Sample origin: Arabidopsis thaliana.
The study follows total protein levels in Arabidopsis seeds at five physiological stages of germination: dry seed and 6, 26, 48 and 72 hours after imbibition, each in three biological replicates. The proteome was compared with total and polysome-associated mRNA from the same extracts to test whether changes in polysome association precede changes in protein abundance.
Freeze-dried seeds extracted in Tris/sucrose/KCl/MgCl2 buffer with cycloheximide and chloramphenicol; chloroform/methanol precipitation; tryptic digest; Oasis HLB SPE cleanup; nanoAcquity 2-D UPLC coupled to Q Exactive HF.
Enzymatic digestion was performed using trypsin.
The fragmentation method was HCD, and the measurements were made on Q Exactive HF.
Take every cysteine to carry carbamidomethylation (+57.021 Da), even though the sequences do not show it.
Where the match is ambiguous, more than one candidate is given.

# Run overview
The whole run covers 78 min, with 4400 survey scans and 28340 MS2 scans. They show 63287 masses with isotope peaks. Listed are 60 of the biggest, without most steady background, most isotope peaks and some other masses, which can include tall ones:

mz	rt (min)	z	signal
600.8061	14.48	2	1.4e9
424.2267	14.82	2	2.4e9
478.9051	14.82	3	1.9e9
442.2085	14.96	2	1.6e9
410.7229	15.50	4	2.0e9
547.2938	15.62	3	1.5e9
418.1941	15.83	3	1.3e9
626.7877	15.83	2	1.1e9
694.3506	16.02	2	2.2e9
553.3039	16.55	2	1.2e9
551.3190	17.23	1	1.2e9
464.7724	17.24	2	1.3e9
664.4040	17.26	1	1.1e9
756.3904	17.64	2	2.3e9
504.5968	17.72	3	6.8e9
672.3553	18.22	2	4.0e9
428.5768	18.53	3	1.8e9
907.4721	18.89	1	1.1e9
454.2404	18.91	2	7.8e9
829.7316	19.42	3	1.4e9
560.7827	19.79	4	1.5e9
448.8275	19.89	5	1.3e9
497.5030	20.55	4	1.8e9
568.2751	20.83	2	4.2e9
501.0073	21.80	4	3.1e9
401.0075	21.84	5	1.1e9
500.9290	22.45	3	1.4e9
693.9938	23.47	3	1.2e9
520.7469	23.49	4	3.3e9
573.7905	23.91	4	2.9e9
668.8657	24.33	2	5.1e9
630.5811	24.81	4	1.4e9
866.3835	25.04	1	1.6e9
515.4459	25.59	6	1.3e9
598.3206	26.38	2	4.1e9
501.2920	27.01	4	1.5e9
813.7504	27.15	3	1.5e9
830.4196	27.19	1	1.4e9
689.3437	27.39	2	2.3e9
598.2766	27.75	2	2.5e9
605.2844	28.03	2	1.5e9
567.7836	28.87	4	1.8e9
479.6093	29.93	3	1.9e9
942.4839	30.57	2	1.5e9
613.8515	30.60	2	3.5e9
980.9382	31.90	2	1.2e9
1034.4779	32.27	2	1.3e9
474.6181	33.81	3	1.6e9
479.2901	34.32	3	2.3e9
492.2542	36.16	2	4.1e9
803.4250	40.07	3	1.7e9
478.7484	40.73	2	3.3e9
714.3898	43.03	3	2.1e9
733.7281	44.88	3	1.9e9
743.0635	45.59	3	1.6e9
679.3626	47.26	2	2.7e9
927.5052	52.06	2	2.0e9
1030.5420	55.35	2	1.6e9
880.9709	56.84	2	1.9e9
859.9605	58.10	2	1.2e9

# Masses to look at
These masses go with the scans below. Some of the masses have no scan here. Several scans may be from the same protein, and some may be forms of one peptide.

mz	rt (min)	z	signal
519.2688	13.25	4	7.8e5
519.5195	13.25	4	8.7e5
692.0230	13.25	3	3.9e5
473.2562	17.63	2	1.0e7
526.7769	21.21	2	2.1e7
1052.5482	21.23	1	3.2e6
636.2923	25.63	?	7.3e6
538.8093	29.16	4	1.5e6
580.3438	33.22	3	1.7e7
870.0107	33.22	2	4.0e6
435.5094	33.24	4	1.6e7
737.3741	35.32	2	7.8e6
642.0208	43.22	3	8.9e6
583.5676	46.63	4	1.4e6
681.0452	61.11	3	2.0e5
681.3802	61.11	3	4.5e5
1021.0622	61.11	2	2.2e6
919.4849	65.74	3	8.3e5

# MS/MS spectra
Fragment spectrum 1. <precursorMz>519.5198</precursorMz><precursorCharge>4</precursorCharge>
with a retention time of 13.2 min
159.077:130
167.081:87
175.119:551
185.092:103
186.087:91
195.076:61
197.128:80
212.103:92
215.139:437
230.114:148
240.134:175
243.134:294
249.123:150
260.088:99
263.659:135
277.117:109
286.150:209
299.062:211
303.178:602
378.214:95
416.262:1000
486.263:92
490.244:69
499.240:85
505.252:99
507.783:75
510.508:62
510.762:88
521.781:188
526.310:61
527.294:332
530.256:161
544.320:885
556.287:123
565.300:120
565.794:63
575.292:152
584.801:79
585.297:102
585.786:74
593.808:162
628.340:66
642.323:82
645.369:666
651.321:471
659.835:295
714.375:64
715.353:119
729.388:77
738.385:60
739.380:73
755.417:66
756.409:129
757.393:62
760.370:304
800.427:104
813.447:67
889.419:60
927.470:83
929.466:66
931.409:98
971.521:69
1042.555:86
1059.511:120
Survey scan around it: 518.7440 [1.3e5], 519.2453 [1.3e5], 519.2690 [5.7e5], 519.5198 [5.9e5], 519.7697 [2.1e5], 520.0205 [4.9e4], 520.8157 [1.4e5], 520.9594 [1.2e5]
Proposed sequence: IEKGKEQSAASGDQTQIQR picked at isotope +1
Confidence in the match: secure
Peak assignments: int SA = 159.077, y1 = 175.119, int QT-H2O = 212.103, a2 = 215.139, int QT = 230.114, b2 = 243.134, int SGD = 260.088, y2-NH3 = 286.150, y2 = 303.178, y6-H2O^2 = 378.214, y3 = 416.262, b9^2 = 486.263, b10^2 = 521.781, y4-H2O = 526.310, y4-NH3 = 527.294, y4 = 544.320, b11-H2O^2 = 556.287, b11^2 = 565.300, b12-H2O^2 = 584.801, b12-NH3^2 = 585.297, b12^2 = 593.808, y5-NH3 = 628.340, y5 = 645.369, b13^2 = 651.321, b14^2 = 715.353, y6-H2O = 755.417, b7 = 813.447, y8-H2O = 927.470, b9 = 971.521, b10 = 1042.555

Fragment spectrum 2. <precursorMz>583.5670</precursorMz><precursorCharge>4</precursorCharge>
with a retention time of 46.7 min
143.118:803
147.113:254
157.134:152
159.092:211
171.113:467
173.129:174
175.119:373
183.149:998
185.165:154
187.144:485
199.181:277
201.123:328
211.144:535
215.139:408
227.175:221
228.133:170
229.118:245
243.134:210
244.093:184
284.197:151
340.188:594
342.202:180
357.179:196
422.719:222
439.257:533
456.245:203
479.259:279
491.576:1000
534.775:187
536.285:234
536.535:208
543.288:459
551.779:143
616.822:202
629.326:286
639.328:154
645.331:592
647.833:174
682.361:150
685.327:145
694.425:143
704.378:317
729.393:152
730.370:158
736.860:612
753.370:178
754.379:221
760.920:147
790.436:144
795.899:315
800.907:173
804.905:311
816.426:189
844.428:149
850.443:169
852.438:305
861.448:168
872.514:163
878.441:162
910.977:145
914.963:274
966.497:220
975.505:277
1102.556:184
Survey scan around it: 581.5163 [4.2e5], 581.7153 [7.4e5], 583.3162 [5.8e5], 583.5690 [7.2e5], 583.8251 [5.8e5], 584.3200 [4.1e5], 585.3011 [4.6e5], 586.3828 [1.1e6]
Proposed sequence: IDQVINQLLNDFKEGTVKEK
Confidence in the match: probable
Peak assignments: y1 = 147.113, a2 = 201.123, b2 = 229.118, b3 = 357.179, b4 = 456.245, y11-NH3^2 = 639.328, y11^2 = 647.833, y12^2 = 704.378, y13^2 = 760.920, y7 = 790.436, y14-NH3^2 = 816.426, b16^2 = 914.963

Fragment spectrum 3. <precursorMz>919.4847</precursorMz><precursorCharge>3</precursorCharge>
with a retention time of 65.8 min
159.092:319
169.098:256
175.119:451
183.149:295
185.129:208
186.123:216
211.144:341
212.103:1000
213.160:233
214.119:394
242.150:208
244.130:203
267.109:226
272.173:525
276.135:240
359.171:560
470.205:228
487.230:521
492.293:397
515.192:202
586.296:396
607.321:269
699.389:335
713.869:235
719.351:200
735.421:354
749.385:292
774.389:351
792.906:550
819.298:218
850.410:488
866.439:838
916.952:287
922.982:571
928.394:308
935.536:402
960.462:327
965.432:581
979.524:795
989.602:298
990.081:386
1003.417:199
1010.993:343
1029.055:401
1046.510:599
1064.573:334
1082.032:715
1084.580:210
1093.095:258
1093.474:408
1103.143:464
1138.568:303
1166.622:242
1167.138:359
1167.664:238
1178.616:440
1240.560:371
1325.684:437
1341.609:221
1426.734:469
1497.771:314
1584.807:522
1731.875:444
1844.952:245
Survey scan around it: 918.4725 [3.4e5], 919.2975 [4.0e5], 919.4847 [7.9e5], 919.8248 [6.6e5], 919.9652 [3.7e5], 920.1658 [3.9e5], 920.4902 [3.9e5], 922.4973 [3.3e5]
Proposed sequence: VNPNFQVLLFSATFNETVKDFVAR
Confidence in the match: secure
Peak assignments: y1 = 175.119, a2 = 186.123, int NP = 212.103, int VL = 213.160, b2 = 214.119, int KD = 244.130, int FQ = 276.135, int PNF = 359.171, int PNFQ = 487.230, y4 = 492.293, int PNFQV = 586.296, y5 = 607.321, y12^2 = 713.869, y6 = 735.421, y13^2 = 749.385, y14^2 = 792.906, y15^2 = 866.439, y16^2 = 922.982, y8 = 935.536, y17^2 = 979.524, y18^2 = 1029.055, y9 = 1064.573, y19-NH3^2 = 1084.580, y19^2 = 1093.095, y20^2 = 1166.622, y10 = 1178.616, y11 = 1325.684, y12 = 1426.734, y13 = 1497.771, y14 = 1584.807, y15 = 1731.875, y16 = 1844.952

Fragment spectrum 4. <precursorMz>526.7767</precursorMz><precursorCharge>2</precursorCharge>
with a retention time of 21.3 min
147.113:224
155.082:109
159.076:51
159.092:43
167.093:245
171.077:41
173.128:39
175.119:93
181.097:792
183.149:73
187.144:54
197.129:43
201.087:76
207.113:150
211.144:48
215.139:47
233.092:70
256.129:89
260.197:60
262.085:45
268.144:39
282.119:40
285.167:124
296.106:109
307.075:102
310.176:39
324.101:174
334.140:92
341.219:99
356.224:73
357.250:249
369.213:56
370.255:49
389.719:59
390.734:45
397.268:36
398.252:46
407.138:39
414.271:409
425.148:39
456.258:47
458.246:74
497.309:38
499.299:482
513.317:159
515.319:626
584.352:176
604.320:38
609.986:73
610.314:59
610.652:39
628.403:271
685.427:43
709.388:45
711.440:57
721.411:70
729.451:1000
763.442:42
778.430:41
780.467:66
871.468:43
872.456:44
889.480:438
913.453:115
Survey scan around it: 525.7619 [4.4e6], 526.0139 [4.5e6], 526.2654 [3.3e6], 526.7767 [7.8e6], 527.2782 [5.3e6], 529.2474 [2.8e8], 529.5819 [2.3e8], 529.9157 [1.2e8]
Proposed sequence: YCTITGPLK
Confidence in the match: secure
Peak assignments: y1 = 147.113, int GP = 155.082, int TG = 159.076, int PL-CO = 183.149, int TI-CO = 187.144, int TI-H2O = 197.129, int PL = 211.144, int TI = 215.139, int TGP = 256.129, y2 = 260.197, int CT = 262.085, a2 = 296.106, b2 = 324.101, y7-H2O^2 = 356.224, y3 = 357.250, int ITGP = 369.213, b3-H2O = 407.138, y4 = 414.271, b3 = 425.148, y5-H2O = 497.309, y5 = 515.319, y6 = 628.403, y7-H2O = 711.440, y7 = 729.451, y8-H2O = 871.468, y8-NH3 = 872.456, y8 = 889.480

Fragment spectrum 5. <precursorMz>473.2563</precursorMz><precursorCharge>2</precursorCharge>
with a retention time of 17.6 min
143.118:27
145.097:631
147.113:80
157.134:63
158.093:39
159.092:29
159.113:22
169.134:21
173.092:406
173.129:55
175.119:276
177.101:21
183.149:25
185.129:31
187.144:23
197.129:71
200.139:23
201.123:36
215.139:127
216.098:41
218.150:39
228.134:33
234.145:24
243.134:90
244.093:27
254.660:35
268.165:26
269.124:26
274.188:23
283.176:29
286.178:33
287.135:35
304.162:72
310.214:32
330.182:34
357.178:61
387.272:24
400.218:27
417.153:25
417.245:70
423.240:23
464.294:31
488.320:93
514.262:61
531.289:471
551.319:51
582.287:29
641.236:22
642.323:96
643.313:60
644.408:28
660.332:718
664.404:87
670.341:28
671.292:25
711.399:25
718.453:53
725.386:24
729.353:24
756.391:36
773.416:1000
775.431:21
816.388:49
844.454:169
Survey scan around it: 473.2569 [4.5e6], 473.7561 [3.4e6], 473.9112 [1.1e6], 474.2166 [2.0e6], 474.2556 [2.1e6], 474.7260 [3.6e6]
Proposed sequence: TALENLER
Confidence in the match: secure
Peak assignments: a2 = 145.097, int AL-CO = 157.134, y1-NH3 = 158.093, b2 = 173.092, y1 = 175.119, int AL = 185.129, int NL-CO = 200.139, int LE-CO = 215.139, int EN-CO = 216.098, int NL = 228.134, int LE = 243.134, int EN = 244.093, b3-H2O = 268.165, b3 = 286.178, y2-NH3 = 287.135, y2 = 304.162, int LEN = 357.178, y3-NH3 = 400.218, y3 = 417.245, y4-NH3 = 514.262, y4 = 531.289, y5-H2O = 642.323, y5 = 660.332, y6-NH3 = 756.391, y6 = 773.416, y7 = 844.454

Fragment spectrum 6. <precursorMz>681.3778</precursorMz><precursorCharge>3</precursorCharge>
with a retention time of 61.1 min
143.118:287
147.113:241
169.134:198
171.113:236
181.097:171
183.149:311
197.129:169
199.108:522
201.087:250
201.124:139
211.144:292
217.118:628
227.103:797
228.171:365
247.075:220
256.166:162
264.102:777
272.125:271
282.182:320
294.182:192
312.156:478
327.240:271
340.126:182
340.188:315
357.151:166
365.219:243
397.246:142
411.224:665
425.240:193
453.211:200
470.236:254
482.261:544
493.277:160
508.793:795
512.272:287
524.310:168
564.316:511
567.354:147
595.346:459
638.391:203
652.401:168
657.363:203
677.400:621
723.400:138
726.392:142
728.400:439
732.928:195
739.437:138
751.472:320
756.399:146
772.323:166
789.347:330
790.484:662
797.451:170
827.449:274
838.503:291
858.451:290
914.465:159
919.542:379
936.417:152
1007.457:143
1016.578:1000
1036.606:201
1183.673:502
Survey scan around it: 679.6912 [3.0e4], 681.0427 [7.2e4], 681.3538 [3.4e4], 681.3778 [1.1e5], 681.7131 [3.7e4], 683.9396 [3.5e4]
Proposed sequence: VKVPVDISPTFPLAEALMN picked at isotope +1
Confidence in the match: secure
Peak assignments: b2-NH3 = 211.144, b2 = 228.171, y2-NH3 = 247.075, y2 = 264.102, int AEA = 272.125, int PLA = 282.182, int PVD = 312.156, b3 = 327.240, int VPVD = 411.224, int PVDI = 425.240, int PLAEA = 482.261, int PVDIS = 512.272, int PLAEAL = 595.346, b6 = 638.391, b14^2 = 732.928, b7 = 751.472, b15^2 = 797.451, b8 = 838.503, b10 = 1036.606, b11 = 1183.673

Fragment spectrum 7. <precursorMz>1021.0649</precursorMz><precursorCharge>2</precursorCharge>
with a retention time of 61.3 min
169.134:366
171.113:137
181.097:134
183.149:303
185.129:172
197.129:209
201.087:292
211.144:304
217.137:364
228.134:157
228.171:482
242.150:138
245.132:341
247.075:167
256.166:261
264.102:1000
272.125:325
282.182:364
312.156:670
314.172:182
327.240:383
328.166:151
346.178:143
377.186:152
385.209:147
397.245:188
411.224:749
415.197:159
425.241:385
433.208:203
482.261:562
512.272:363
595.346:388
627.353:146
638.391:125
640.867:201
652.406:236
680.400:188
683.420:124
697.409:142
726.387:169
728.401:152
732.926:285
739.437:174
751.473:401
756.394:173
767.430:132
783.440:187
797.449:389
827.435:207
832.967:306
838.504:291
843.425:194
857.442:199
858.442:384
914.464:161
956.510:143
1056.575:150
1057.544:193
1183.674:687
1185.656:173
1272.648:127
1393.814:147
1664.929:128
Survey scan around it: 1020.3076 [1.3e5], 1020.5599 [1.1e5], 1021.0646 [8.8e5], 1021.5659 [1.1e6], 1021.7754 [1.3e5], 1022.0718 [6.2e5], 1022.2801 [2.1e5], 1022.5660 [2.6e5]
Proposed sequence: VKVPVDISPTFPLAEALMN
Confidence in the match: probable
Peak assignments: b2-NH3 = 211.144, b2 = 228.171, y2-NH3 = 247.075, y2 = 264.102, int AEA = 272.125, int PLA = 282.182, int PVD = 312.156, int LAE = 314.172, b3 = 327.240, int PTF-H2O = 328.166, int PTF = 346.178, y3 = 377.186, int LAEA = 385.209, int VPVD = 411.224, int PVDI = 425.241, int SPTF = 433.208, int PLAEA = 482.261, int PVDIS = 512.272, int PLAEAL = 595.346, int PTFPLA = 627.353, b6 = 638.391, b12^2 = 640.867, b13^2 = 697.409, b14^2 = 732.926, b7 = 751.473, b15^2 = 797.449, b16^2 = 832.967, b8 = 838.504, y8 = 858.442, b11 = 1183.674, b13 = 1393.814, b16 = 1664.929

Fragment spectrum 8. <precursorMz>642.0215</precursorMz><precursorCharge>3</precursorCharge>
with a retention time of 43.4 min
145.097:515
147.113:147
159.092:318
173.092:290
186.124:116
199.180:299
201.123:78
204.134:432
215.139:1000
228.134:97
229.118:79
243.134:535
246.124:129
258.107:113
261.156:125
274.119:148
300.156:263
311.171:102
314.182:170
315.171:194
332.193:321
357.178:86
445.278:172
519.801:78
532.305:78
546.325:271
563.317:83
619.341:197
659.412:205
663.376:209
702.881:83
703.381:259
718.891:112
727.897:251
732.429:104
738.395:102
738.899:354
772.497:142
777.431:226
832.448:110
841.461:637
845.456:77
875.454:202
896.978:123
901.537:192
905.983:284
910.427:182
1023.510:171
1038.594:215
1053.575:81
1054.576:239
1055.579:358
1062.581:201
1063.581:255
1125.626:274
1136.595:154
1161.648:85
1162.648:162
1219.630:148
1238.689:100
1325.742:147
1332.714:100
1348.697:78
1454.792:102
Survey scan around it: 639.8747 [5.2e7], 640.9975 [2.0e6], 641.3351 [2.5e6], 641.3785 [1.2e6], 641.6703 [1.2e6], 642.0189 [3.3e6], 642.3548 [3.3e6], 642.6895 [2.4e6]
Proposed sequence: IEGAVESLSHEILTIQGK
Confidence in the match: secure
Peak assignments: y1 = 147.113, y2-H2O = 186.124, int SL = 201.123, y2 = 204.134, a2 = 215.139, int GAV = 228.134, int VE = 229.118, b2 = 243.134, int EGA = 258.107, b3 = 300.156, y3-H2O = 314.182, y3 = 332.193, int EGAV = 357.178, y4 = 445.278, y9^2 = 519.801, y5 = 546.325, y10^2 = 563.317, y6 = 659.412, y12^2 = 663.376, y13-H2O^2 = 718.891, y13^2 = 727.897, y7 = 772.497, y14^2 = 777.431, y16-H2O^2 = 832.448, y16^2 = 841.461, y17-H2O^2 = 896.978, y8 = 901.537, y17^2 = 905.983, b10 = 1023.510, y9 = 1038.594, y10 = 1125.626, y12 = 1325.742, y13 = 1454.792

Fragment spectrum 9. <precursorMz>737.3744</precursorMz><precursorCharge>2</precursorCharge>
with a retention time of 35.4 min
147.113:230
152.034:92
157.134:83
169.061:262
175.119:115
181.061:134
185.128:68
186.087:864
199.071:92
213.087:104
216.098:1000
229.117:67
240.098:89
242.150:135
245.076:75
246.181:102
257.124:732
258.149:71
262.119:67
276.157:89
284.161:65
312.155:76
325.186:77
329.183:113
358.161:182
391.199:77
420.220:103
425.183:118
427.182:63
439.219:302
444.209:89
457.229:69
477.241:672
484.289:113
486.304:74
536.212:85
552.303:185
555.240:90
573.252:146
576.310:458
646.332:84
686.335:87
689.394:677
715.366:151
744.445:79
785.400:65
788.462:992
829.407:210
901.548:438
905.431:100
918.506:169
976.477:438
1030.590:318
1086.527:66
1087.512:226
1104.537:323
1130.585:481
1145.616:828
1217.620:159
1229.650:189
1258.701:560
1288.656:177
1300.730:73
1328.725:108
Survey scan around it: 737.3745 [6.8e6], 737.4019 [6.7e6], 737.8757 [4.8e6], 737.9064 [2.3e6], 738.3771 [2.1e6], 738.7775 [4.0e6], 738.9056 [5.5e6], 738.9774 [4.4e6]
Proposed sequence: GQALQFNYLYEK
Confidence in the match: secure
Peak assignments: y1 = 147.113, b2-NH3 = 169.061, b2 = 186.087, b3-NH3 = 240.098, b3 = 257.124, y2 = 276.157, int NYL = 391.199, int FNY = 425.183, y3 = 439.219, y4 = 552.303, y5 = 715.366, y6 = 829.407, y7 = 976.477, y8-H2O = 1086.527, y8-NH3 = 1087.512, y8 = 1104.537, y9 = 1217.620, y10 = 1288.656

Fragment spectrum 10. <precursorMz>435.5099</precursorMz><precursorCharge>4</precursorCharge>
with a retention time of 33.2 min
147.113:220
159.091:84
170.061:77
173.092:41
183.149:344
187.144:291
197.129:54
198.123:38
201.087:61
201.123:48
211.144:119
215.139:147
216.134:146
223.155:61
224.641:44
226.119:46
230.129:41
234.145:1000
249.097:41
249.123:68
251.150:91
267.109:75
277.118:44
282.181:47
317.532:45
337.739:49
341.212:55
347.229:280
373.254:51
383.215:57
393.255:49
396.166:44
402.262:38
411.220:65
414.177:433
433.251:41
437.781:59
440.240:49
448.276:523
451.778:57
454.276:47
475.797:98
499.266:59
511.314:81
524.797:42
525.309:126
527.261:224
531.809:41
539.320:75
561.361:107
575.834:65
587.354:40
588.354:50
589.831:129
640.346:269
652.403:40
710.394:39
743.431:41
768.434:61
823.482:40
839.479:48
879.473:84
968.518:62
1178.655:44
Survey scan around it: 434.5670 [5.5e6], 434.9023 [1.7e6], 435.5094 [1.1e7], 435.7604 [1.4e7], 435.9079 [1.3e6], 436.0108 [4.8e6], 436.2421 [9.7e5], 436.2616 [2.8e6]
Proposed sequence: FEHILKPIAEITISK
Confidence in the match: secure
Peak assignments: y1 = 147.113, int AE-CO = 173.092, int PI-CO = 183.149, int IT-CO = 187.144, int IT-H2O = 197.129, int AE = 201.087, int IS = 201.123, int PI = 211.144, int IT = 215.139, y2-H2O = 216.134, int HI-CO = 223.155, y4^2 = 224.641, y2 = 234.145, int EH-H2O = 249.097, a2 = 249.123, int HI = 251.150, int EH = 267.109, b2 = 277.118, int PIA = 282.181, y3 = 347.229, b3-H2O = 396.166, int PIAE = 411.220, b3 = 414.177, b7^2 = 433.251, y4 = 448.276, a4 = 499.266, b9^2 = 525.309, b4 = 527.261, y5 = 561.361, b10^2 = 589.831, b5 = 640.346, y7-H2O = 743.431, b6 = 768.434, b10 = 1178.655

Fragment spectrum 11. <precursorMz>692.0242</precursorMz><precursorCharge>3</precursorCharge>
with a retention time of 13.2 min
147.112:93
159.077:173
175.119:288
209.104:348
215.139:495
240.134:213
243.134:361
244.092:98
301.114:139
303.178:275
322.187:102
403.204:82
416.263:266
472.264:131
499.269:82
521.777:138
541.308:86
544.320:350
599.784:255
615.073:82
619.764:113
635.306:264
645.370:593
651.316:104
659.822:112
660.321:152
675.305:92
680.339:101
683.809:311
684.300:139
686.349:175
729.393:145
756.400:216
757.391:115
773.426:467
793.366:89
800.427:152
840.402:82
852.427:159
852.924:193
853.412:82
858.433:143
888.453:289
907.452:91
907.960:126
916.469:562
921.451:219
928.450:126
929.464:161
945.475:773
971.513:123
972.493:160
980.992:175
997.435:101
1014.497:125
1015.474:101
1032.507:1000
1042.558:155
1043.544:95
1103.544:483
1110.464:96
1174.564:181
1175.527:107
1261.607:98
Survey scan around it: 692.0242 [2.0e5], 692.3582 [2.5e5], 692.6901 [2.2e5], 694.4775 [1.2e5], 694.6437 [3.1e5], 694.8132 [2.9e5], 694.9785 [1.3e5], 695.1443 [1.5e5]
Proposed sequence: IEKGKEQSAASGDQTQIQR
Confidence in the match: secure
Peak assignments: int SA = 159.077, y1 = 175.119, a2 = 215.139, b2 = 243.134, int DQ = 244.092, int GDQ = 301.114, y2 = 303.178, y3 = 416.263, b10^2 = 521.777, y4 = 544.320, y5 = 645.370, b13^2 = 651.316, precursor-NH3^3 = 686.349, y6-NH3 = 756.400, y6 = 773.426, y16^2 = 852.427, y16^2 13C = 852.924, y7 = 888.453, y17-H2O^2 = 907.452, y17-NH3^2 = 907.960, y17^2 = 916.469, y8-NH3 = 928.450, y8 = 945.475, b9 = 971.513, y18^2 = 980.992, y9-H2O = 1014.497, y9-NH3 = 1015.474, y9 = 1032.507, b10 = 1042.558, y10 = 1103.544, y11 = 1174.564, y12 = 1261.607

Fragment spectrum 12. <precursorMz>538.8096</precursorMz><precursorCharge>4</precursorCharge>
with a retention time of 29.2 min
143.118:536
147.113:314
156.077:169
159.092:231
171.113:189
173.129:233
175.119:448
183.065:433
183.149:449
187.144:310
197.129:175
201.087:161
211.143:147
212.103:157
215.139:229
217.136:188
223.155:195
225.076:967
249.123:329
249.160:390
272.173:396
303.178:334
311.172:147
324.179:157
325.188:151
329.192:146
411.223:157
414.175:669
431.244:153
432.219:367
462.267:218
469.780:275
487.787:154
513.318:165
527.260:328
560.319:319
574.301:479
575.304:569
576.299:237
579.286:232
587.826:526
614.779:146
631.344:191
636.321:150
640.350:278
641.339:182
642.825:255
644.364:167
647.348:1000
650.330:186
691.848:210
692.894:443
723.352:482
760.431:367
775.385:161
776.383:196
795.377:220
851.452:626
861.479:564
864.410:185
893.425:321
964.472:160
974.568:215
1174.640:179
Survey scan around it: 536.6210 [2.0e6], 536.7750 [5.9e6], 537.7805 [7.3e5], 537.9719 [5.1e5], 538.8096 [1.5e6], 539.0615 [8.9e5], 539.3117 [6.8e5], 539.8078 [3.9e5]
Compared with scan 10, the neutral mass is about 413.20 Da heavier. The peaks in common include that scan's b3, b4 and b5. Shifted by that mass, divided by the ion's charge: scan 10's y1 to 560.319 (y4 here), y2 to 647.348 (y5 here), y3 to 760.431 (y6 here), y4 to 861.479 (y7 here), y4^2 to 431.244 (y7^2 here).
Proposed sequence: FEHILKPIAEITISKEQR
Confidence in the match: secure
Peak assignments: y1 = 175.119, a2 = 249.123, y2 = 303.178, y5^2 = 324.179, int PIAE = 411.223, b3 = 414.175, y7^2 = 431.244, y3 = 432.219, y12^3 = 462.267, y16^4 = 469.780, y8^2 = 487.787, b4 = 527.260, y4 = 560.319, y10^2 = 587.826, b5 = 640.350, y11^2 = 644.364, y5 = 647.348, y12^2 = 692.894, y6 = 760.431, y7 = 861.479, y8 = 974.568, y10 = 1174.640

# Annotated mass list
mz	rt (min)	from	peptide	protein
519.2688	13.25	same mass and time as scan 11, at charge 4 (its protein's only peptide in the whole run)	IEKGKEQSAASGDQTQIQR	SMP1 (rests on one peptide)
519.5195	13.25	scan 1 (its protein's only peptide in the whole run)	IEKGKEQSAASGDQTQIQR picked at isotope +1	SMP1 (rests on one peptide)
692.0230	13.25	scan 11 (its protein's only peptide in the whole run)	IEKGKEQSAASGDQTQIQR	SMP1 (rests on one peptide)
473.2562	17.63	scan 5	TALENLER	NUDT3
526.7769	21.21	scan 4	YCTITGPLK	NUDT3
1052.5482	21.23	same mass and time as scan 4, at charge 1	YCTITGPLK	NUDT3
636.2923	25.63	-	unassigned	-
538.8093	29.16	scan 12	FEHILKPIAEITISKEQR	NUDT3
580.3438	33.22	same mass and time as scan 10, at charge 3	FEHILKPIAEITISK	NUDT3
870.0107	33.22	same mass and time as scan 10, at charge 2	FEHILKPIAEITISK	NUDT3
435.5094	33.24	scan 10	FEHILKPIAEITISK	NUDT3
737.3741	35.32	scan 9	GQALQFNYLYEK	NUDT3
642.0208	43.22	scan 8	IEGAVESLSHEILTIQGK	NUDT3
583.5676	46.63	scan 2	IDQVINQLLNDFKEGTVKEK	SDR1
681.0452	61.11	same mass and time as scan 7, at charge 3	VKVPVDISPTFPLAEALMN	NUDT3
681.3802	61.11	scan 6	VKVPVDISPTFPLAEALMN picked at isotope +1	NUDT3
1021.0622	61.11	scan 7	VKVPVDISPTFPLAEALMN	NUDT3
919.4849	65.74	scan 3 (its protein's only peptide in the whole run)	VNPNFQVLLFSATFNETVKDFVAR	RH38 (rests on one peptide)

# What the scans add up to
- Scans 4, 5, 6, 7, 8, 9, 10 and 12: 7 peptides of Nudix hydrolase 3 (NUDT3, Q8L831). These scans cover residues 561-578, 678-689, 707-724 and 737-772 of its 772 residues.